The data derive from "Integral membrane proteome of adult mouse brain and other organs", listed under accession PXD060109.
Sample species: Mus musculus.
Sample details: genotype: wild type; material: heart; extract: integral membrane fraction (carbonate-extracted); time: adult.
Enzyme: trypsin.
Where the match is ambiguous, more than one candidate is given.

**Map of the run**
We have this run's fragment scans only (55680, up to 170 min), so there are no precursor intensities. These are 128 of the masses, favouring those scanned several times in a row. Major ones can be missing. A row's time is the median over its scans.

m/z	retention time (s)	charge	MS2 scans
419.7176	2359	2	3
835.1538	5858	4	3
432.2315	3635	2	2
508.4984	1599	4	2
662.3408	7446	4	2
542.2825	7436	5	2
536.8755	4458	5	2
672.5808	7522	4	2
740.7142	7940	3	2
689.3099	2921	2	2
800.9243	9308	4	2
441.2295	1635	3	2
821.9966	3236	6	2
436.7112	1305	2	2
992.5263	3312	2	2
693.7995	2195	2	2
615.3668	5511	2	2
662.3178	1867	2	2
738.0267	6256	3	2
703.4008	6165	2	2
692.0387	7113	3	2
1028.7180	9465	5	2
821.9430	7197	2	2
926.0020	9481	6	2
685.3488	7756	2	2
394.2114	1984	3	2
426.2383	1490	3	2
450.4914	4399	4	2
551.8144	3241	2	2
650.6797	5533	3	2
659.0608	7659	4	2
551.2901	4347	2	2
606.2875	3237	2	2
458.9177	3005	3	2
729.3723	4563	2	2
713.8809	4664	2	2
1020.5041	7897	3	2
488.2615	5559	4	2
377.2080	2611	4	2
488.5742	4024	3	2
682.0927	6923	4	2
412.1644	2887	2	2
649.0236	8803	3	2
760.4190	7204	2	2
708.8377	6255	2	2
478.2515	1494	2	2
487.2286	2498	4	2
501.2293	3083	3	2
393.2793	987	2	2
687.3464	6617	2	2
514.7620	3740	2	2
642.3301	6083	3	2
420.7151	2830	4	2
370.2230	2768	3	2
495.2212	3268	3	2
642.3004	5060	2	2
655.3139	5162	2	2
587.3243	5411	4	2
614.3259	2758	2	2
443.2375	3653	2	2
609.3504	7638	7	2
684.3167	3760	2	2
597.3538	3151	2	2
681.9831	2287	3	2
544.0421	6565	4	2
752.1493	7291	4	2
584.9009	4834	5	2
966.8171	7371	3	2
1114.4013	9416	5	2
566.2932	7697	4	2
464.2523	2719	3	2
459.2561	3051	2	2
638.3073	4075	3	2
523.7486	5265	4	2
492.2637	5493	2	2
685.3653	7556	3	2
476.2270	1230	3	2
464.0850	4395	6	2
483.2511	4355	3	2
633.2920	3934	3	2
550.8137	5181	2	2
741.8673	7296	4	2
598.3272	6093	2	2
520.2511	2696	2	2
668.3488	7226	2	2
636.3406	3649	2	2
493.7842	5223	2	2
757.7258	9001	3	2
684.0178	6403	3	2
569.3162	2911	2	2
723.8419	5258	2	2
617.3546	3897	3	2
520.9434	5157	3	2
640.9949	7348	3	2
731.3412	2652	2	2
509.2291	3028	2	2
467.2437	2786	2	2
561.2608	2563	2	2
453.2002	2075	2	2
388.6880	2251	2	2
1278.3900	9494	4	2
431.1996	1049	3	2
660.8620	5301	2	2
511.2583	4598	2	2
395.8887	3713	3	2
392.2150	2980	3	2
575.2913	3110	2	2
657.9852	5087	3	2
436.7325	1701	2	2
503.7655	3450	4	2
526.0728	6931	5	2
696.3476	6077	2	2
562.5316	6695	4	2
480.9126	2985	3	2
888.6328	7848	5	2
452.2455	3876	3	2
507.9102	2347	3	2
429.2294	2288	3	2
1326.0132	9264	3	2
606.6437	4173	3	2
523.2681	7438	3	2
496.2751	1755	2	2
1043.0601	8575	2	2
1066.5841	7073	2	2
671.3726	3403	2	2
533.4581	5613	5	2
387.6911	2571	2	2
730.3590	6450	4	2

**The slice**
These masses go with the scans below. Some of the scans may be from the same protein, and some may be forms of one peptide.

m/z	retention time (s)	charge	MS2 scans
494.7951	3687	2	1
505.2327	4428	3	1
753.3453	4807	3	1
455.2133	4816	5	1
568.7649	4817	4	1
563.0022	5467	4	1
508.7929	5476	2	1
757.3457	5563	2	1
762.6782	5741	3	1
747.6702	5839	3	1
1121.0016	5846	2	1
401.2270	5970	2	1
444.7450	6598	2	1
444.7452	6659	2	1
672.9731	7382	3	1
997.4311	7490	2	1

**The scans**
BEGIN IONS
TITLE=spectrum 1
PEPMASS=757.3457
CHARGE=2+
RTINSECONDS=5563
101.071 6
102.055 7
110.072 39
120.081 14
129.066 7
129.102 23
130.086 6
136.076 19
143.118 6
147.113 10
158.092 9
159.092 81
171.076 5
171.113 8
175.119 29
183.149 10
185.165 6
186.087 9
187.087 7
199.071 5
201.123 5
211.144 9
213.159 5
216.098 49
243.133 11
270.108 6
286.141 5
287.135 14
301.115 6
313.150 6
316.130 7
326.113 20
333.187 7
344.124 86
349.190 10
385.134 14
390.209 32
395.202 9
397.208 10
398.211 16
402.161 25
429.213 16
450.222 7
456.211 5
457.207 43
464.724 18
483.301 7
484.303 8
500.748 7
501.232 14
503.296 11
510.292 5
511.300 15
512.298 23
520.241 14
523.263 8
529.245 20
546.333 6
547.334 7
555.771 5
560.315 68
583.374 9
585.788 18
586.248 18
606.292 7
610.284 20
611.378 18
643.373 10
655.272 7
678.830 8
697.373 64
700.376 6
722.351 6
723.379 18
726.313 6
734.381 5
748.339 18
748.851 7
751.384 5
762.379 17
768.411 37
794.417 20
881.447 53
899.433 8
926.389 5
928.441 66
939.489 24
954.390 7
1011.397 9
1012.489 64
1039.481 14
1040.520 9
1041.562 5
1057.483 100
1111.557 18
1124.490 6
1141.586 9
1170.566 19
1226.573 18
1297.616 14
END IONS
Fragment assignments:
| m/z | ion |
|---|---|
| 175.12 | y1 +R |
| 333.19 | y3 +GT |
| 390.21 | y4 +G |
| 503.30 | y5 +I |
| 560.32 | y6 +G |
| 697.37 | y7 +H |
| 349.19 | y7^2 |
| 768.41 | y8 +A |
| 928.44 | y9 +C[Carbamidomethyl] |
| 464.72 | y9^2 |
| 1057.48 | y10 +E |
| 529.25 | y10^2 |
| 1170.57 | y11 +I |
| 585.79 | y11^2 |
| 678.83 | y12^2 +W |
| 344.12 | b2 +[Formyl]-EW |
| 457.21 | b3 +I |
| 586.25 | b4 +E |
| 1011.40 | b8 |
| 1124.49 | b9 +I |
| 158.09 | y1-NH3 |
| 751.38 | y8-NH3 |
| 456.21 | y9-NH3^2 |
| 1039.48 | y10-H2O |
| 520.24 | y10-H2O^2 |
| 326.11 | b2-H2O |
| 316.13 | a2 |
| 429.21 | a3 |
| 748.34 | prec-H2O^2 |
| 143.12 | GI-CO internal |
| 171.11 | GI internal |
| 216.10 | GGT internal |
| 243.13 | IE internal |
| 102.06 | imm E |
| 110.07 | imm H |
| 159.09 | imm W |
Peptide call: [Formyl]-EWIEC[Carbamidomethyl]AHGIGGTR
Certainty: 0.90
Source protein: NADH dehydrogenase [ubiquinone] iron-sulfur protein 5 (Ndufs5, Q99LY9)

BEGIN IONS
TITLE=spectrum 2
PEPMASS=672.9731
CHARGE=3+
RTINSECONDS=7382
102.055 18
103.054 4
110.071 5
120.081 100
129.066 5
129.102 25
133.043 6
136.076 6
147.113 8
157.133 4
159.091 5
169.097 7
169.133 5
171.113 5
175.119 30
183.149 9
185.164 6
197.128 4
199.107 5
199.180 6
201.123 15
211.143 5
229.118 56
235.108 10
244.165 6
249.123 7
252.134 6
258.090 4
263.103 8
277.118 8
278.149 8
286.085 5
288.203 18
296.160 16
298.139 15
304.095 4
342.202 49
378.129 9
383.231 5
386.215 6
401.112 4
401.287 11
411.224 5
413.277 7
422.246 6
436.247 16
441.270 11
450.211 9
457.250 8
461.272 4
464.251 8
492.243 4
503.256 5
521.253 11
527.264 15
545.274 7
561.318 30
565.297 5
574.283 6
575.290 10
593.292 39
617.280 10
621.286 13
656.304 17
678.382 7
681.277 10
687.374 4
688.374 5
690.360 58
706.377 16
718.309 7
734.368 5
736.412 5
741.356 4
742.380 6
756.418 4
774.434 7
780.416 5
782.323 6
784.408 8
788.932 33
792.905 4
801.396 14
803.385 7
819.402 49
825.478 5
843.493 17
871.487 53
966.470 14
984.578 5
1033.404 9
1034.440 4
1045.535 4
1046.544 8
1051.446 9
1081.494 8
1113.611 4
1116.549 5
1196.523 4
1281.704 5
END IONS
Fragment assignments:
| m/z | ion |
|---|---|
| 175.12 | y1 +R |
| 288.20 | y2 +L |
| 401.29 | y3 +L |
| 561.32 | y4 +C[Carbamidomethyl] |
| 690.36 | y5 +E |
| 819.40 | y6 +E |
| 966.47 | y7 +F |
| 1081.49 | y8 +D |
| 1196.52 | y9 +D |
| 304.10 | b2 +E[Methyl]C[Carbamidomethyl] |
| 545.27 | b4 +KI |
| 1051.45 | b8 |
| 801.40 | y6-H2O |
| 286.09 | b2-H2O |
| 527.26 | b4-H2O |
| 656.30 | b5-H2O |
| 378.13 | FDD internal |
| 102.06 | imm E |
| 120.08 | imm F |
| 133.04 | imm C(cam) |
Peptide call: E[Methyl]C[Carbamidomethyl]KIEFDDFEEC[Carbamidomethyl]LLR
Certainty: 0.90
Source protein: NADH dehydrogenase [ubiquinone] iron-sulfur protein 5 (Ndufs5, Q99LY9)

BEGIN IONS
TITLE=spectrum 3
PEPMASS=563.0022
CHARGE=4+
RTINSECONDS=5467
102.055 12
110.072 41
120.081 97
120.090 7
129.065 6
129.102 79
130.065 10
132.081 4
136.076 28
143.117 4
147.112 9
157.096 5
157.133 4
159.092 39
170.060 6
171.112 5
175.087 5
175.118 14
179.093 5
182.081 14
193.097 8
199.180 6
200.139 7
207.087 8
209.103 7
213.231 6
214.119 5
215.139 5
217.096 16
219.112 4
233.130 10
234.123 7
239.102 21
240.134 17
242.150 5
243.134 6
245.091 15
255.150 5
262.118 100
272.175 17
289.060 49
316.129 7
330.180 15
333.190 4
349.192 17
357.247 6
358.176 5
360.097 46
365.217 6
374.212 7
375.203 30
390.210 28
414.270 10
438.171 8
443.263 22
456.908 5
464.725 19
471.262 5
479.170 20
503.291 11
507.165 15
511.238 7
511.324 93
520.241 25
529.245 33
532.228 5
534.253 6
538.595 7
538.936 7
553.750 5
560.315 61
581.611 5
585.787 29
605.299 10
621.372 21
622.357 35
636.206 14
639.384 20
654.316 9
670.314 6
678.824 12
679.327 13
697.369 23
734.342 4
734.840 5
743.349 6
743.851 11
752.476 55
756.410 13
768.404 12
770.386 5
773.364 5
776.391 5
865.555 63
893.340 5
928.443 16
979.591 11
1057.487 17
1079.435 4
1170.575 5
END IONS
Relative to scan 1, the neutral mass is about 735.30 Da heavier. The peaks in common include scan 1's y8, y9, y9^2, y10, y10^2, y11, y11^2 and y12^2. Moved by the same mass: that scan's b2 to 1079.44 (b8 here).
Fragment assignments:
| m/z | ion |
|---|---|
| 175.12 | y1 +R |
| 333.19 | y3 +GT |
| 390.21 | y4 +G |
| 503.29 | y5 +I |
| 560.32 | y6 +G |
| 697.37 | y7 +H |
| 349.19 | y7^2 |
| 233.13 | y7^3 |
| 768.40 | y8 +A |
| 928.44 | y9 +C[Carbamidomethyl] |
| 464.73 | y9^2 |
| 1057.49 | y10 +E |
| 529.25 | y10^2 |
| 1170.58 | y11 +I |
| 585.79 | y11^2 |
| 678.82 | y12^2 +W |
| 743.35 | y13^2 +E |
| 538.60 | y14^3 +K |
| 581.61 | y15^3 +E |
| 654.32 | y17^3 +AF |
| 289.06 | b2 +C[Trioxidation]H |
| 360.10 | b3 +A |
| 507.17 | b4 +F |
| 636.21 | b5 +E |
| 893.34 | b7 +KE |
| 1079.44 | b8 +W |
| 520.24 | y10-H2O^2 |
| 670.31 | y12-NH3^2 |
| 734.34 | y13-H2O^2 |
| 734.84 | y13-NH3^2 |
| 438.17 | b7-H2O^2 |
| 479.17 | a4 |
| 143.12 | GI-CO internal |
| 171.11 | GI internal |
| 209.10 | HA internal |
| 215.14 | IE-CO internal |
| 219.11 | AF internal |
| 243.13 | IE internal |
| 316.13 | EW internal |
| 534.25 | FEKE internal |
| 102.06 | imm E |
| 110.07 | imm H |
| 120.08 | imm F |
| 159.09 | imm W |
| 679.33 | y12^2+i |
| 743.85 | y13^2+i |
Peptide call: C[Trioxidation]HAFEKEWIEC[Carbamidomethyl]AHGIGGTR
Certainty: 0.90
Source protein: NADH dehydrogenase [ubiquinone] iron-sulfur protein 5 (Ndufs5, Q99LY9)

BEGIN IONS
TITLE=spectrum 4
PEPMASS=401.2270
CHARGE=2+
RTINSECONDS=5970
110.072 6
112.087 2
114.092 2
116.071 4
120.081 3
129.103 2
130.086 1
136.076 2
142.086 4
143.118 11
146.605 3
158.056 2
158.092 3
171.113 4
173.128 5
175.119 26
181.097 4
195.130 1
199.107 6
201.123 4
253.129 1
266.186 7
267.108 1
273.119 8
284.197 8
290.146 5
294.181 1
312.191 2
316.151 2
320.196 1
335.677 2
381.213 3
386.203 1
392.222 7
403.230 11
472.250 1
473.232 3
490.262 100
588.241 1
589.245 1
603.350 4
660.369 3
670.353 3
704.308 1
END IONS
Fragment assignments:
| m/z | ion |
|---|---|
| 175.12 | y1 +R |
| 290.15 | y2 +D |
| 403.23 | y3 +L |
| 490.26 | y4 +S |
| 603.35 | y5 +I |
| 660.37 | y6 +G |
| 142.09 | b1 +[Formyl]-L |
| 199.11 | b2 +G |
| 312.19 | b3 +I |
| 158.09 | y1-NH3 |
| 273.12 | y2-NH3 |
| 386.20 | y3-NH3 |
| 472.25 | y4-H2O |
| 473.23 | y4-NH3 |
| 181.10 | b2-H2O |
| 294.18 | b3-H2O |
| 381.21 | b4-H2O |
| 114.09 | a1 |
| 171.11 | a2 |
| 284.20 | a3 |
| 392.22 | prec-H2O^2 |
| 173.13 | IS-CO internal |
| 201.12 | IS internal |
| 316.15 | SLD internal |
| 112.09 | imm R-NH3 |
Peptide call: [Formyl]-LGISLDR
Certainty: 0.90
Source protein: NADH dehydrogenase [ubiquinone] iron-sulfur protein 5 (Ndufs5, Q99LY9)

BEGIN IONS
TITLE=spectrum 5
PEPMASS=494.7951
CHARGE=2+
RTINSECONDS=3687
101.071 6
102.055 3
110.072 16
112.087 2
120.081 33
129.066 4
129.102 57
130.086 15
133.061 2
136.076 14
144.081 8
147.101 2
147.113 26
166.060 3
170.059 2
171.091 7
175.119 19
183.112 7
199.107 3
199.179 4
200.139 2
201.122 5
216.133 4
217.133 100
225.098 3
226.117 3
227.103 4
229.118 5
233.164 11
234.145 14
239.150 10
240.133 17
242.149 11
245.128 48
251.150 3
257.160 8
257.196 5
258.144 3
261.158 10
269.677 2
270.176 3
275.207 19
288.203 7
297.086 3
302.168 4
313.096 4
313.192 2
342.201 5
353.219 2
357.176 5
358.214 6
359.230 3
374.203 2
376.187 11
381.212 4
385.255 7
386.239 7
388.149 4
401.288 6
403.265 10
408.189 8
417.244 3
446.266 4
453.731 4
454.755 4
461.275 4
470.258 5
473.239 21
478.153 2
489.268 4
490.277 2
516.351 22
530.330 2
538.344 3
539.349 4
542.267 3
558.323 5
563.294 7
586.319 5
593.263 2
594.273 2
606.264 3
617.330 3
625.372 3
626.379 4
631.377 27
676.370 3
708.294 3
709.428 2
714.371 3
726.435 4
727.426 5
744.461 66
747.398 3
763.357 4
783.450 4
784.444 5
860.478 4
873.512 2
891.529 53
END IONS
Fragment assignments:
| m/z | ion |
|---|---|
| 147.11 | y1 +K |
| 275.21 | y2 +K |
| 403.27 | y3 +Q |
| 516.35 | y4 +I |
| 631.38 | y5 +D |
| 744.46 | y6 +L |
| 891.53 | y7 +F |
| 446.27 | y7^2 |
| 245.13 | b2 +PF |
| 358.21 | b3 +L |
| 473.24 | b4 +D |
| 586.32 | b5 +I |
| 129.10 | y1-H2O |
| 130.09 | y1-NH3 |
| 257.20 | y2-H2O |
| 385.26 | y3-H2O |
| 386.24 | y3-NH3 |
| 873.51 | y7-H2O |
| 217.13 | a2 |
| 201.12 | LD-CO internal |
| 229.12 | LD internal |
| 233.16 | FL-CO internal |
| 242.15 | IQ internal |
| 257.16 | QK internal |
| 261.16 | FL internal |
| 342.20 | LDI internal |
| 357.18 | DIQ internal |
| 376.19 | FLD internal |
| 470.26 | LDIQ internal |
| 489.27 | FLDI internal |
| 101.07 | imm Q |
| 120.08 | imm F |
Peptide call: PFLDIQKK
Certainty: 0.99
Source protein: NADH dehydrogenase [ubiquinone] iron-sulfur protein 5 (Ndufs5, Q99LY9)

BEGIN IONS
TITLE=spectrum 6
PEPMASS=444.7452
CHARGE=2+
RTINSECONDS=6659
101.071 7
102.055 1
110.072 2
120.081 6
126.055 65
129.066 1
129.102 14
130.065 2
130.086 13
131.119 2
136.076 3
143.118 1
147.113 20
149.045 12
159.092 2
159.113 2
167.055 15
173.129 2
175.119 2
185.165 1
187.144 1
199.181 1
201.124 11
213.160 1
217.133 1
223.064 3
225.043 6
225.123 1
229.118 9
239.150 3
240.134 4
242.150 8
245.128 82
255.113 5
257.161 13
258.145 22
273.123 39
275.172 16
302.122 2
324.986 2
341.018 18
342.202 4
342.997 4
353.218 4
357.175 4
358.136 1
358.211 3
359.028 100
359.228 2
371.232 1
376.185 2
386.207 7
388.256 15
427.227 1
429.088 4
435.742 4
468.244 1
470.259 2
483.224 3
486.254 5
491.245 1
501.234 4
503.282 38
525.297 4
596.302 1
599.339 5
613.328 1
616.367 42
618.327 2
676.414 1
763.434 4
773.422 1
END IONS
Fragment assignments:
| m/z | ion |
|---|---|
| 147.11 | y1 +K |
| 275.17 | y2 +Q |
| 388.26 | y3 +I |
| 503.28 | y4 +D |
| 616.37 | y5 +L |
| 763.43 | y6 +F |
| 126.06 | b1 +[Formyl]-P |
| 273.12 | b2 +F |
| 386.21 | b3 +L |
| 501.23 | b4 +D |
| 129.10 | y1-H2O |
| 130.09 | y1-NH3 |
| 257.16 | y2-H2O |
| 258.15 | y2-NH3 |
| 371.23 | y3-NH3 |
| 486.25 | y4-NH3 |
| 599.34 | y5-NH3 |
| 255.11 | b2-H2O |
| 483.22 | b4-H2O |
| 245.13 | a2 |
| 358.21 | a3 |
| 435.74 | prec-H2O^2 |
| 201.12 | LD-CO internal |
| 229.12 | LD internal |
| 242.15 | IQ internal |
| 342.20 | LDI internal |
| 357.18 | DIQ internal |
| 376.19 | FLD internal |
| 470.26 | LDIQ internal |
| 101.07 | imm Q |
| 120.08 | imm F |
Peptide call: [Formyl]-PFLDIQK
Certainty: 0.80
Source protein: NADH dehydrogenase [ubiquinone] iron-sulfur protein 5 (Ndufs5, Q99LY9), if the peptide is right

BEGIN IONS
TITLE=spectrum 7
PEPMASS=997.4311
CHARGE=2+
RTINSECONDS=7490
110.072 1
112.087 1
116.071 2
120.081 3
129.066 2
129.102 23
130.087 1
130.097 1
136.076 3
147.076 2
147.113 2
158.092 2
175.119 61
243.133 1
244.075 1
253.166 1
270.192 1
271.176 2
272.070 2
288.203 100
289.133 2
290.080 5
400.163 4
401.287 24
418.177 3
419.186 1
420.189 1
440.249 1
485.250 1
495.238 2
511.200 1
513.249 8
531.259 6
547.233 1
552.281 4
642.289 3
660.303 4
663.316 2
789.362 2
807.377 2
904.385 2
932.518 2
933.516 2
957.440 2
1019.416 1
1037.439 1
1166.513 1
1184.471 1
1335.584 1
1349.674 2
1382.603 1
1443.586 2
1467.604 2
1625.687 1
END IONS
Compared with scan 2, this peptide measures about 23.05 Da lighter. Shared peaks include that scan's y1, y2 and y3.
Fragment assignments:
| m/z | ion |
|---|---|
| 175.12 | y1 +R |
| 288.20 | y2 +L |
| 401.29 | y3 +L |
| 552.28 | y4 +C[Trioxidation] |
| 957.44 | y7 +FEE |
| 290.08 | b2 +EC[Carbamidomethyl] |
| 418.18 | b3 +K |
| 531.26 | b4 +I |
| 660.30 | b5 +E |
| 807.38 | b6 +F |
| 1037.44 | b8 +DD |
| 158.09 | y1-NH3 |
| 270.19 | y2-H2O |
| 271.18 | y2-NH3 |
| 663.32 | y5-H2O |
| 272.07 | b2-H2O |
| 400.16 | b3-H2O |
| 513.25 | b4-H2O |
| 642.29 | b5-H2O |
| 789.36 | b6-H2O |
| 904.39 | b7-H2O |
| 1019.42 | b8-H2O |
| 243.13 | IE internal |
| 289.13 | C[Carbamidomethyl]K internal |
| 112.09 | imm R-NH3 |
| 120.08 | imm F |
Peptide call: EC[Carbamidomethyl]KIEFDDFEEC[Trioxidation]LLR
Certainty: 0.90
Source protein: NADH dehydrogenase [ubiquinone] iron-sulfur protein 5 (Ndufs5, Q99LY9)

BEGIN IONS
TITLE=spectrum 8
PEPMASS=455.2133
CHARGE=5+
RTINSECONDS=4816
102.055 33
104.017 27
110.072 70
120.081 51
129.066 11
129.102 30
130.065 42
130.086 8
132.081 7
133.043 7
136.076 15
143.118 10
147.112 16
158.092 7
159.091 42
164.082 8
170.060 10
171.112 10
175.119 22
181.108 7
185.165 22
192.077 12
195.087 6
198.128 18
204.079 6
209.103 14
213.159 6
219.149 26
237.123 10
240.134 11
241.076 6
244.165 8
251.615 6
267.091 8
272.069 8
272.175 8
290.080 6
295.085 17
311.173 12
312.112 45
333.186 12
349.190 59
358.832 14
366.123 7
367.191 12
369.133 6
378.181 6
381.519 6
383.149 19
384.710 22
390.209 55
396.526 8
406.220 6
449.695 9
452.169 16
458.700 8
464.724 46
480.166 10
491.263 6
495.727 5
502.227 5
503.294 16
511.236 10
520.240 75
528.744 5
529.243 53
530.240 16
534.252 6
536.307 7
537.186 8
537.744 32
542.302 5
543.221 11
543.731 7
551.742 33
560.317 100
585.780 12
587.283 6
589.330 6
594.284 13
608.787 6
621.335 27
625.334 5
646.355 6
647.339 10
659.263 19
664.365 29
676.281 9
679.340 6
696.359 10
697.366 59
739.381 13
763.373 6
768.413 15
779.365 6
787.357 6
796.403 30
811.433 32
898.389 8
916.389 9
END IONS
Relative to scan 3, the neutral mass is about 23.05 Da heavier. The peaks in common include scan 3's y5, y6, y7, y7^2, y8, y9^2, y10^2 and y11^2. Moved by the same mass: that scan's b2 to 312.11, b3 to 383.15, b5 to 659.26, b7 to 916.39.
Fragment assignments:
| m/z | ion |
|---|---|
| 175.12 | y1 +R |
| 333.19 | y3 +GT |
| 390.21 | y4 +G |
| 503.29 | y5 +I |
| 560.32 | y6 +G |
| 697.37 | y7 +H |
| 349.19 | y7^2 |
| 768.41 | y8 +A |
| 384.71 | y8^2 |
| 464.72 | y9^2 +C[Carbamidomethyl] |
| 529.24 | y10^2 +E |
| 585.78 | y11^2 +I |
| 312.11 | b2 +C[Propionamide]H |
| 383.15 | b3 +A |
| 192.08 | b3^2 |
| 659.26 | b5 +FE |
| 787.36 | b6 +K |
| 916.39 | b7 +E |
| 458.70 | b7^2 |
| 551.74 | b8^2 +W |
| 158.09 | y1-NH3 |
| 542.30 | y6-H2O |
| 520.24 | y10-H2O^2 |
| 898.39 | b7-H2O |
| 449.70 | b7-H2O^2 |
| 543.22 | b8-NH3^2 |
| 143.12 | GI-CO internal |
| 171.11 | GI internal |
| 181.11 | HA-CO internal |
| 195.09 | HG internal |
| 209.10 | HA internal |
| 272.07 | EC[Carbamidomethyl]-H2O internal |
| 290.08 | EC[Carbamidomethyl] internal |
| 369.13 | C[Carbamidomethyl]AH internal |
| 534.25 | FEKE internal |
| 102.06 | imm E |
| 110.07 | imm H |
| 120.08 | imm F |
| 133.04 | imm C(cam) |
| 159.09 | imm W |
Peptide call: C[Propionamide]HAFEKEWIEC[Carbamidomethyl]AHGIGGTR
Certainty: 0.70
Source protein: NADH dehydrogenase [ubiquinone] iron-sulfur protein 5 (Ndufs5, Q99LY9), if the peptide is right

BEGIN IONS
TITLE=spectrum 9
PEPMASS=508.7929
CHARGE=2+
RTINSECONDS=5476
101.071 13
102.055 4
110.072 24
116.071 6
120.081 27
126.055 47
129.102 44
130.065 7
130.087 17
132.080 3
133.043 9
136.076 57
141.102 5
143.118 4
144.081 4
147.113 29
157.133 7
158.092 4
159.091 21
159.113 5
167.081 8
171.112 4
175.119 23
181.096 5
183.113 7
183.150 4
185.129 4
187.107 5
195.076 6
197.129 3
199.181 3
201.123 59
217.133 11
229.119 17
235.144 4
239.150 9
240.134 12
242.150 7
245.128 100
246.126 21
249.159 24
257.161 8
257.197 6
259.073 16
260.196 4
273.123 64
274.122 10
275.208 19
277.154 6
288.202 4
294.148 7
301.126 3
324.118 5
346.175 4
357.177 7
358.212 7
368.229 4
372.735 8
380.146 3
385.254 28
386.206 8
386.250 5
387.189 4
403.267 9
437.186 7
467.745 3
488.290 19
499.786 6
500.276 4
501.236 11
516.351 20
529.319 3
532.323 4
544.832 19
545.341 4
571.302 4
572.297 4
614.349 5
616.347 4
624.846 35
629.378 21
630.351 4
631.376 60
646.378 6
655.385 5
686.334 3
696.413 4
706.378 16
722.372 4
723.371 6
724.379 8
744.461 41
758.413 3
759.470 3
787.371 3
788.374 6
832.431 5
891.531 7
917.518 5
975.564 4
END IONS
Compared with scan 5, this peptide measures about 28.00 Da heavier. Shared peaks include scan 5's y1, y2, y3, y4, y5, y6 and y7. Moved by the same mass: scan 5's b2 to 273.12, b3 to 386.21, b4 to 501.24.
Fragment assignments:
| m/z | ion |
|---|---|
| 147.11 | y1 +K |
| 275.21 | y2 +K |
| 403.27 | y3 +Q |
| 516.35 | y4 +I |
| 631.38 | y5 +D |
| 744.46 | y6 +L |
| 372.74 | y6^2 |
| 891.53 | y7 +F |
| 126.06 | b1 +[Formyl]-P |
| 273.12 | b2 +F |
| 386.21 | b3 +L |
| 501.24 | b4 +D |
| 129.10 | y1-H2O |
| 130.09 | y1-NH3 |
| 257.20 | y2-H2O |
| 385.25 | y3-H2O |
| 614.35 | y5-NH3 |
| 245.13 | a2 |
| 358.21 | a3 |
| 499.79 | prec-H2O^2 |
| 500.28 | prec-NH3^2 |
| 357.18 | DIQ internal |
| 101.07 | imm Q |
| 120.08 | imm F |
Peptide call: [Formyl]-PFLDIQKK
Certainty: 0.80
Source protein: NADH dehydrogenase [ubiquinone] iron-sulfur protein 5 (Ndufs5, Q99LY9), if the peptide is right

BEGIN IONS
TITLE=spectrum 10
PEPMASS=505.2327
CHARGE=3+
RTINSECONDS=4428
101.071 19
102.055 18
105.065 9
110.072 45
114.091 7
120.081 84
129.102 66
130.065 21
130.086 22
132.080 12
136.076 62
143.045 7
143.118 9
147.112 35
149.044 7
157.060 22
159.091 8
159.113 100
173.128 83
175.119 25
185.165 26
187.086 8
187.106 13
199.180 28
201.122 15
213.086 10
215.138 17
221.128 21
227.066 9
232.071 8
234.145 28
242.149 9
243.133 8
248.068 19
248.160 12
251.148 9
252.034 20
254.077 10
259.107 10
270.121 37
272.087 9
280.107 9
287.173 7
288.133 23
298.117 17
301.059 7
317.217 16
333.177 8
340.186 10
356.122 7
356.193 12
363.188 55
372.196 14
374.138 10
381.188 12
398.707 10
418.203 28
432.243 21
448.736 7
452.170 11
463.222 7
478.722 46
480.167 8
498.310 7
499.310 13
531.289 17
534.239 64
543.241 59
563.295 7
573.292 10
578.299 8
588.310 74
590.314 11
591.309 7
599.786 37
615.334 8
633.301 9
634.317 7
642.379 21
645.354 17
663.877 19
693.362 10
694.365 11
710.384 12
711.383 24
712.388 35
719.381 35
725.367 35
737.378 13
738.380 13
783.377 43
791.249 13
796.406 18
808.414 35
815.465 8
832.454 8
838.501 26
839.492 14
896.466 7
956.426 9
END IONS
Fragment assignments:
| m/z | ion |
|---|---|
| 175.12 | y1 +R |
| 418.20 | y4 +GGT[Formyl] |
| 531.29 | y5 +I |
| 588.31 | y6 +G |
| 725.37 | y7 +H |
| 363.19 | y7^2 |
| 796.41 | y8 +A |
| 398.71 | y8^2 |
| 478.72 | y9^2 +C[Carbamidomethyl] |
| 543.24 | y10^2 +E |
| 599.79 | y11^2 +I |
| 534.24 | y10-H2O^2 |
| 298.12 | b2-H2O |
| 102.06 | a1 |
| 288.13 | a2 |
| 110.07 | imm H |
| 159.09 | imm W |
Peptide call: EWIEC[Carbamidomethyl]AHGIGGT[Formyl]R
Certainty: 0.85
Source protein: NADH dehydrogenase [ubiquinone] iron-sulfur protein 5 (Ndufs5, Q99LY9)

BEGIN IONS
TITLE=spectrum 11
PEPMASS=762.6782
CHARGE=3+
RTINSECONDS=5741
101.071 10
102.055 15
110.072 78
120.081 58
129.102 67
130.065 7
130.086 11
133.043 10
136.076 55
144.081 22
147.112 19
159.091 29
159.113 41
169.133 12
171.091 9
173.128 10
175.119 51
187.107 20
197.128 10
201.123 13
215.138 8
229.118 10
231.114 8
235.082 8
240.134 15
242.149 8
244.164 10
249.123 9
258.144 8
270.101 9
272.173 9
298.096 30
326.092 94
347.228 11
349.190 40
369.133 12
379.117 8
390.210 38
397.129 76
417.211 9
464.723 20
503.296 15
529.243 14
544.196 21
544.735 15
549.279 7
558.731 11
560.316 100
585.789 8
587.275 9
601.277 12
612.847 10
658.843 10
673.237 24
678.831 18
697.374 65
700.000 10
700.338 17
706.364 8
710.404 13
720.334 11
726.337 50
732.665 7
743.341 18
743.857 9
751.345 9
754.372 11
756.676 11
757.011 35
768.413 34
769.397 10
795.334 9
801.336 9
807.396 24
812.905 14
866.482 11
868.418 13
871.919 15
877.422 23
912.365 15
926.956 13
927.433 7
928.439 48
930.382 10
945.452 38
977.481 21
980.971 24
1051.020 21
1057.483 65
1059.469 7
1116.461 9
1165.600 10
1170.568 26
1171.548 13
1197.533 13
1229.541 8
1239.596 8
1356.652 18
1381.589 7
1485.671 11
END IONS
Compared with scan 1, the neutral mass is about 772.34 Da heavier. Shared peaks include that scan's y8, y9, y9^2, y10, y10^2, y11, y11^2 and y12^2. Moved by the same mass: scan 1's b2 to 1116.46 (b8 here), b3 to 1229.54 (b9 here).
Fragment assignments:
| m/z | ion |
|---|---|
| 175.12 | y1 +R |
| 390.21 | y4 +GGT |
| 503.30 | y5 +I |
| 560.32 | y6 +G |
| 697.37 | y7 +H |
| 349.19 | y7^2 |
| 768.41 | y8 +A |
| 928.44 | y9 +C[Carbamidomethyl] |
| 464.72 | y9^2 |
| 1057.48 | y10 +E |
| 529.24 | y10^2 |
| 1170.57 | y11 +I |
| 585.79 | y11^2 |
| 1356.65 | y12 +W |
| 678.83 | y12^2 |
| 743.34 | y13^2 +E |
| 807.40 | y14^2 +K |
| 871.92 | y15^2 +E |
| 945.45 | y16^2 +F |
| 980.97 | y17^2 +A |
| 700.00 | y18^3 +H |
| 326.09 | b2 +[Formyl]-C[Carbamidomethyl]H |
| 397.13 | b3 +A |
| 544.20 | b4 +F |
| 673.24 | b5 +E |
| 801.34 | b6 +K |
| 930.38 | b7 +E |
| 1116.46 | b8 +W |
| 558.73 | b8^2 |
| 1229.54 | b9 +I |
| 795.33 | b12^2 +EC[Carbamidomethyl]A |
| 379.12 | b3-H2O |
| 912.37 | b7-H2O |
| 298.10 | a2 |
| 369.13 | a3 |
| 756.68 | prec-H2O^3 |
| 757.01 | prec-NH3^3 |
| 240.13 | EK-H2O internal |
| 258.14 | EK internal |
| 102.06 | imm E |
| 110.07 | imm H |
| 120.08 | imm F |
| 133.04 | imm C(cam) |
| 159.09 | imm W |
| 700.34 | y18^3+i |
Peptide call: [Formyl]-C[Carbamidomethyl]HAFEKEWIEC[Carbamidomethyl]AHGIGGTR
Certainty: 0.85
Source protein: NADH dehydrogenase [ubiquinone] iron-sulfur protein 5 (Ndufs5, Q99LY9)

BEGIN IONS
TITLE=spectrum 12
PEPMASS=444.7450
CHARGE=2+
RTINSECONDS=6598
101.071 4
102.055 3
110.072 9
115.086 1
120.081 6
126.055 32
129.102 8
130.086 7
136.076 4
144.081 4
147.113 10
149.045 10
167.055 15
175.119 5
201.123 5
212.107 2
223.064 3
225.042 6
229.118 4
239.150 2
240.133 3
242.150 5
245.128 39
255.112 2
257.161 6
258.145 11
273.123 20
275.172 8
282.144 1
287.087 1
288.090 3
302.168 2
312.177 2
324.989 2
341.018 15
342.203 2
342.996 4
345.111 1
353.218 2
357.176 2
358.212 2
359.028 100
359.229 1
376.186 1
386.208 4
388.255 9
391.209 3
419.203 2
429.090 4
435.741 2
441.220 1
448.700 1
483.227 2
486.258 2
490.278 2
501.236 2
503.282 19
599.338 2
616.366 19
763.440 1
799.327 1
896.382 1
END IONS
Fragment assignments:
| m/z | ion |
|---|---|
| 147.11 | y1 +K |
| 275.17 | y2 +Q |
| 388.26 | y3 +I |
| 503.28 | y4 +D |
| 616.37 | y5 +L |
| 763.44 | y6 +F |
| 126.06 | b1 +[Formyl]-P |
| 273.12 | b2 +F |
| 386.21 | b3 +L |
| 501.24 | b4 +D |
| 129.10 | y1-H2O |
| 130.09 | y1-NH3 |
| 257.16 | y2-H2O |
| 258.15 | y2-NH3 |
| 486.26 | y4-NH3 |
| 599.34 | y5-NH3 |
| 255.11 | b2-H2O |
| 483.23 | b4-H2O |
| 245.13 | a2 |
| 358.21 | a3 |
| 435.74 | prec-H2O^2 |
| 201.12 | LD-CO internal |
| 229.12 | LD internal |
| 242.15 | IQ internal |
| 342.20 | LDI internal |
| 357.18 | DIQ internal |
| 376.19 | FLD internal |
| 101.07 | imm Q |
| 120.08 | imm F |
Peptide call: [Formyl]-PFLDIQK
Certainty: 0.80
Source protein: NADH dehydrogenase [ubiquinone] iron-sulfur protein 5 (Ndufs5, Q99LY9), if the peptide is right

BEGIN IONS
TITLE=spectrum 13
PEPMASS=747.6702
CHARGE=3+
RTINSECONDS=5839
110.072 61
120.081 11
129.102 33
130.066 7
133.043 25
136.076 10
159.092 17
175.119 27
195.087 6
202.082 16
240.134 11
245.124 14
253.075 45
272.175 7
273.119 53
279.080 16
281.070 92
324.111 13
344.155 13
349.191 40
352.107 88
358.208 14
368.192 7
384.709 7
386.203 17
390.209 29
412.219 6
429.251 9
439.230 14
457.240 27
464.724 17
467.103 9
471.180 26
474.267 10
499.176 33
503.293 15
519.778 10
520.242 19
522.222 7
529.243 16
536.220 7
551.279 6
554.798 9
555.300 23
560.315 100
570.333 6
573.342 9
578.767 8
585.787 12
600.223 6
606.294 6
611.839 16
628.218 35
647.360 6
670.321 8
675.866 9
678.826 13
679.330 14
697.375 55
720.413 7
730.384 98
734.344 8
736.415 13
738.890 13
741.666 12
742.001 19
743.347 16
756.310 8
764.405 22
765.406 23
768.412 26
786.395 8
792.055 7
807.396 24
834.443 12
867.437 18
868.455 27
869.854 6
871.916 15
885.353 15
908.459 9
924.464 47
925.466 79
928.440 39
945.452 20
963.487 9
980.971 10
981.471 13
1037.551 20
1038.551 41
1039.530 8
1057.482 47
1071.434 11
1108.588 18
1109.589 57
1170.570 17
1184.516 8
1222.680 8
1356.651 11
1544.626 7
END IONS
Relative to scan 3, the neutral mass is about 7.99 Da lighter. Shared peaks include scan 3's y9, y9^2, y10, y10^2, y11, y11^2, y12^2 and y13^2. Moved by the same mass: scan 3's b2 to 281.07, b3 to 352.11, b4 to 499.18, b5 to 628.22, b7 to 885.35.
Fragment assignments:
| m/z | ion |
|---|---|
| 175.12 | y1 +R |
| 390.21 | y4 +GGT |
| 503.29 | y5 +I |
| 560.32 | y6 +G |
| 697.38 | y7 +H |
| 349.19 | y7^2 |
| 768.41 | y8 +A |
| 384.71 | y8^2 |
| 928.44 | y9 +C[Carbamidomethyl] |
| 464.72 | y9^2 |
| 1057.48 | y10 +E |
| 529.24 | y10^2 |
| 1170.57 | y11 +I |
| 585.79 | y11^2 |
| 1356.65 | y12 +W |
| 678.83 | y12^2 |
| 743.35 | y13^2 +E |
| 807.40 | y14^2 +K |
| 871.92 | y15^2 +E |
| 945.45 | y16^2 +F |
| 980.97 | y17^2 +A |
| 281.07 | b2 +C[Pyro-carbamidomethyl]H |
| 352.11 | b3 +A |
| 499.18 | b4 +F |
| 628.22 | b5 +E |
| 756.31 | b6 +K |
| 885.35 | b7 +E |
| 1071.43 | b8 +W |
| 536.22 | b8^2 |
| 1184.52 | b9 +I |
| 1544.63 | b12 +EC[Carbamidomethyl]A |
| 869.85 | b14^2 +HG |
| 520.24 | y10-H2O^2 |
| 734.34 | y13-H2O^2 |
| 253.08 | a2 |
| 324.11 | a3 |
| 471.18 | a4 |
| 600.22 | a5 |
| 741.67 | prec-H2O^3 |
| 742.00 | prec-NH3^3 |
| 195.09 | HG internal |
| 110.07 | imm H |
| 120.08 | imm F |
| 133.04 | imm C(cam) |
| 159.09 | imm W |
| 679.33 | y12^2+i |
| 981.47 | y17^2+i |
Peptide call: C[Pyro-carbamidomethyl]HAFEKEWIEC[Carbamidomethyl]AHGIGGTR
Certainty: 0.75
Source protein: NADH dehydrogenase [ubiquinone] iron-sulfur protein 5 (Ndufs5, Q99LY9), if the peptide is right

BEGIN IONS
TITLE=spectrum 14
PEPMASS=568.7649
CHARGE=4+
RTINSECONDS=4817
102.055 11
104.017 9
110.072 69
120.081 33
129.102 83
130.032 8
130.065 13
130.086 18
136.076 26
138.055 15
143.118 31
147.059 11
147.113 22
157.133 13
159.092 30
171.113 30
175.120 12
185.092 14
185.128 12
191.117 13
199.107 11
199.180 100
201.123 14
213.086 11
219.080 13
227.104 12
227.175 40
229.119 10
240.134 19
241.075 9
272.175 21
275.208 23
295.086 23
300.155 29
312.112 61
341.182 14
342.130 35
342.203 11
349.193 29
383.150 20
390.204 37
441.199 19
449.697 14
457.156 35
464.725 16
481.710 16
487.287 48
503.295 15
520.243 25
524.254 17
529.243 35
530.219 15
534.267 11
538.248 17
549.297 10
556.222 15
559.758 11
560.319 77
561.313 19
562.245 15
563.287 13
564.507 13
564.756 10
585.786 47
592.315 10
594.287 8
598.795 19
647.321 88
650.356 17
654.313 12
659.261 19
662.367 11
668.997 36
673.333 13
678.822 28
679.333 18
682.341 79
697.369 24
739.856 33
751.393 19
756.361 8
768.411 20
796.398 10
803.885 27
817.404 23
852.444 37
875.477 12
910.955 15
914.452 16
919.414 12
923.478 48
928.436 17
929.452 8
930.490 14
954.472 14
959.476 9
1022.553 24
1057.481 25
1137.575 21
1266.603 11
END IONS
Relative to scan 11, the neutral mass is about 13.98 Da lighter. The peaks in common include scan 11's y7^2, y8, y9, y9^2, y10, y10^2, y11^2 and y12^2. Shifted by that mass: that scan's b2 to 312.11, b3 to 383.15, b4 to 530.22, b5 to 659.26.
Fragment assignments:
| m/z | ion |
|---|---|
| 175.12 | y1 +R |
| 390.20 | y4 +GGT |
| 503.30 | y5 +I |
| 560.32 | y6 +G |
| 697.37 | y7 +H |
| 349.19 | y7^2 |
| 768.41 | y8 +A |
| 928.44 | y9 +C[Carbamidomethyl] |
| 464.73 | y9^2 |
| 1057.48 | y10 +E |
| 529.24 | y10^2 |
| 585.79 | y11^2 +I |
| 678.82 | y12^2 +W |
| 654.31 | y17^3 |
| 312.11 | b2 +C[Propionamide]H |
| 383.15 | b3 +A |
| 530.22 | b4 +F |
| 659.26 | b5 +E |
| 751.39 | y8-NH3 |
| 520.24 | y10-H2O^2 |
| 449.70 | b7-H2O^2 |
| 147.06 | a1 |
| 564.51 | prec-NH3^4 |
| 102.06 | imm E |
| 110.07 | imm H |
| 120.08 | imm F |
| 159.09 | imm W |
| 564.76 | prec-NH3^4+i |
Peptide call: C[Propionamide]HAFEKEWIEC[Carbamidomethyl]AHGIGGTR
Certainty: 0.70
Source protein: NADH dehydrogenase [ubiquinone] iron-sulfur protein 5 (Ndufs5, Q99LY9), if the peptide is right

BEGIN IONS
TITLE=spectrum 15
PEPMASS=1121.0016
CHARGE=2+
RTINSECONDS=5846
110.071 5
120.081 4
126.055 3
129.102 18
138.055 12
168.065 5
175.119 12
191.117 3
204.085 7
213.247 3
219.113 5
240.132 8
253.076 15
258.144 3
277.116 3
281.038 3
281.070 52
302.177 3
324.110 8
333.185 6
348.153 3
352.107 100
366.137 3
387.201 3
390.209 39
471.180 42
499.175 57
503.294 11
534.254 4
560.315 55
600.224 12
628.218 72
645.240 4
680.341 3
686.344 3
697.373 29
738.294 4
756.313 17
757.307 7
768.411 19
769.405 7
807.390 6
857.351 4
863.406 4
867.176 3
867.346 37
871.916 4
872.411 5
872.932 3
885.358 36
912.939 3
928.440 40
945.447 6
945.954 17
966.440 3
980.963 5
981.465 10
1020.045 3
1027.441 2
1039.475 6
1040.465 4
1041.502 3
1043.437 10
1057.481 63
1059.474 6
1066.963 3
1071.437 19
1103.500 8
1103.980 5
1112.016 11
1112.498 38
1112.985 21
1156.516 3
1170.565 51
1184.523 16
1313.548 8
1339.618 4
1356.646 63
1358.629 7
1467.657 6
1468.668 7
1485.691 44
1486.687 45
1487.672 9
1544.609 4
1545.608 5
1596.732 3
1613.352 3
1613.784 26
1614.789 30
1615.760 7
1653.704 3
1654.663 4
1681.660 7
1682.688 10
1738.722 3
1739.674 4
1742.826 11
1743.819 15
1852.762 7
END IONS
Compared with scan 3, this peptide measures about 7.99 Da lighter. Shared peaks include scan 3's y4, y5, y6, y7, y8, y9, y10 and y11. Shifted by that mass: that scan's b2 to 281.07, b3 to 352.11, b4 to 499.18, b5 to 628.22, b7 to 885.36.
Fragment assignments:
| m/z | ion |
|---|---|
| 175.12 | y1 +R |
| 333.19 | y3 +GT |
| 390.21 | y4 +G |
| 503.29 | y5 +I |
| 560.32 | y6 +G |
| 697.37 | y7 +H |
| 768.41 | y8 +A |
| 928.44 | y9 +C[Carbamidomethyl] |
| 1057.48 | y10 +E |
| 1170.57 | y11 +I |
| 1356.65 | y12 +W |
| 1485.69 | y13 +E |
| 1613.78 | y14 +K |
| 807.39 | y14^2 |
| 1742.83 | y15 +E |
| 871.92 | y15^2 |
| 945.45 | y16^2 +F |
| 980.96 | y17^2 +A |
| 281.07 | b2 +C[Pyro-carbamidomethyl]H |
| 352.11 | b3 +A |
| 499.18 | b4 +F |
| 628.22 | b5 +E |
| 756.31 | b6 +K |
| 885.36 | b7 +E |
| 1071.44 | b8 +W |
| 1184.52 | b9 +I |
| 1313.55 | b10 +E |
| 1544.61 | b12 +C[Carbamidomethyl]A |
| 1738.72 | b14 +HG |
| 680.34 | y7-NH3 |
| 1039.48 | y10-H2O |
| 1040.47 | y10-NH3 |
| 1339.62 | y12-NH3 |
| 1468.67 | y13-NH3 |
| 863.41 | y15-NH3^2 |
| 738.29 | b6-H2O |
| 867.35 | b7-H2O |
| 253.08 | a2 |
| 324.11 | a3 |
| 471.18 | a4 |
| 600.22 | a5 |
| 1043.44 | a8 |
| 1156.52 | a9 |
| 1112.50 | prec-NH3^2 |
| 191.12 | AF-CO internal |
| 219.11 | AF internal |
| 240.13 | EK-H2O internal |
| 258.14 | EK internal |
| 277.12 | FE internal |
| 348.15 | AFE internal |
| 534.25 | FEKE internal |
| 110.07 | imm H |
| 120.08 | imm F |
| 872.41 | y15^2+i |
| 981.47 | y17^2+i |
| 1486.69 | y13+i |
| 1545.61 | b12+i |
| 1614.79 | y14+i |
| 1743.82 | y15+i |
Peptide call: C[Pyro-carbamidomethyl]HAFEKEWIEC[Carbamidomethyl]AHGIGGTR
Certainty: 0.75
Source protein: NADH dehydrogenase [ubiquinone] iron-sulfur protein 5 (Ndufs5, Q99LY9), if the peptide is right

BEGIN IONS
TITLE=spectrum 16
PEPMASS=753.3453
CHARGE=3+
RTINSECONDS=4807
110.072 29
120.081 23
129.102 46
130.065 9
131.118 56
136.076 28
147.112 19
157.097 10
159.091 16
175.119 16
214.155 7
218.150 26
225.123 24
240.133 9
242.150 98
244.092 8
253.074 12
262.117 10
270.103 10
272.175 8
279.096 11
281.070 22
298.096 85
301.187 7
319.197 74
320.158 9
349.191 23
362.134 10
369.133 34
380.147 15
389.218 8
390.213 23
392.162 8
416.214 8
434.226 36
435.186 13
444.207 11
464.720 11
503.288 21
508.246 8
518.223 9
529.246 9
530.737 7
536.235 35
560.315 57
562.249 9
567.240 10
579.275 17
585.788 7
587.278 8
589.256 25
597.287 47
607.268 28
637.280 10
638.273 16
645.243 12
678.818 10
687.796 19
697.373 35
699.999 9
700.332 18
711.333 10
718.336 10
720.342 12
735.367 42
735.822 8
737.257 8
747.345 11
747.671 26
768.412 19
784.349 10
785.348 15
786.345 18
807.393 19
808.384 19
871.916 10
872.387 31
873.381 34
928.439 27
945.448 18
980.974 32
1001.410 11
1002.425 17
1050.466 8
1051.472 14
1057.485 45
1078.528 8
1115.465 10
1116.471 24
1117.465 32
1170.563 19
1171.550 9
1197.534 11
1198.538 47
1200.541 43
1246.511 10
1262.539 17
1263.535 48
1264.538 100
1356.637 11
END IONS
Compared with scan 3, the neutral mass is about 9.03 Da heavier. The peaks in common include that scan's y8, y9, y9^2, y10, y10^2, y11, y11^2 and y12^2. Moved by the same mass: scan 3's b2 to 298.10, b3 to 369.13, b5 to 645.24.
Fragment assignments:
| m/z | ion |
|---|---|
| 175.12 | y1 +R |
| 390.21 | y4 +GGT |
| 503.29 | y5 +I |
| 560.32 | y6 +G |
| 697.37 | y7 +H |
| 349.19 | y7^2 |
| 768.41 | y8 +A |
| 928.44 | y9 +C[Carbamidomethyl] |
| 464.72 | y9^2 |
| 1057.49 | y10 +E |
| 529.25 | y10^2 |
| 1170.56 | y11 +I |
| 585.79 | y11^2 |
| 1356.64 | y12 +W |
| 678.82 | y12^2 |
| 807.39 | y14^2 +KE |
| 871.92 | y15^2 +E |
| 945.45 | y16^2 +F |
| 980.97 | y17^2 +A |
| 700.00 | y18^3 +H |
| 298.10 | b2 +C[Carbamidomethyl]H |
| 369.13 | b3 +A |
| 645.24 | b5 +FE |
| 270.10 | a2 |
| 747.35 | prec-H2O^3 |
| 747.67 | prec-NH3^3 |
| 110.07 | imm H |
| 120.08 | imm F |
| 159.09 | imm W |
| 700.33 | y18^3+i |
Peptide call: C[Carbamidomethyl]HAFEKEWIEC[Carbamidomethyl]AHGIGGTR
Certainty: 0.99
Source protein: NADH dehydrogenase [ubiquinone] iron-sulfur protein 5 (Ndufs5, Q99LY9)

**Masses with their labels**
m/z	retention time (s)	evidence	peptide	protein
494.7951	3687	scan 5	PFLDIQKK	Ndufs5
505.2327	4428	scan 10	EWIEC[Carbamidomethyl]AHGIGGT[Formyl]R	Ndufs5
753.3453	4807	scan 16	C[Carbamidomethyl]HAFEKEWIEC[Carbamidomethyl]AHGIGGTR	Ndufs5
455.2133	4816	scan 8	C[Propionamide]HAFEKEWIEC[Carbamidomethyl]AHGIGGTR (uncertain)	Ndufs5, if the peptide is right
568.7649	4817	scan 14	C[Propionamide]HAFEKEWIEC[Carbamidomethyl]AHGIGGTR (uncertain)	Ndufs5, if the peptide is right
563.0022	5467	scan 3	C[Trioxidation]HAFEKEWIEC[Carbamidomethyl]AHGIGGTR	Ndufs5
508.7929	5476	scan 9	[Formyl]-PFLDIQKK (uncertain)	Ndufs5, if the peptide is right
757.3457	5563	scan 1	[Formyl]-EWIEC[Carbamidomethyl]AHGIGGTR	Ndufs5
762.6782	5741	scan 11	[Formyl]-C[Carbamidomethyl]HAFEKEWIEC[Carbamidomethyl]AHGIGGTR	Ndufs5
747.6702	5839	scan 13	C[Pyro-carbamidomethyl]HAFEKEWIEC[Carbamidomethyl]AHGIGGTR (uncertain)	Ndufs5, if the peptide is right
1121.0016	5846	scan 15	C[Pyro-carbamidomethyl]HAFEKEWIEC[Carbamidomethyl]AHGIGGTR (uncertain)	Ndufs5, if the peptide is right
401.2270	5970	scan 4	[Formyl]-LGISLDR	Ndufs5
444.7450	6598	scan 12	[Formyl]-PFLDIQK (uncertain)	Ndufs5, if the peptide is right
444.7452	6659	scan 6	[Formyl]-PFLDIQK (uncertain)	Ndufs5, if the peptide is right
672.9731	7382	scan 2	E[Methyl]C[Carbamidomethyl]KIEFDDFEEC[Carbamidomethyl]LLR	Ndufs5
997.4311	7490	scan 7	EC[Carbamidomethyl]KIEFDDFEEC[Trioxidation]LLR	Ndufs5

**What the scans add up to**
- Scans 1, 2, 3, 4, 5, 7, 10, 11 and 16: 5 peptides of NADH dehydrogenase [ubiquinone] iron-sulfur protein 5 (Ndufs5, Q99LY9). These scans cover residues 2-16, 33-51 and 55-69 of its 106 residues. Scans 6, 8, 9, 12, 13, 14 and 15 may belong here too.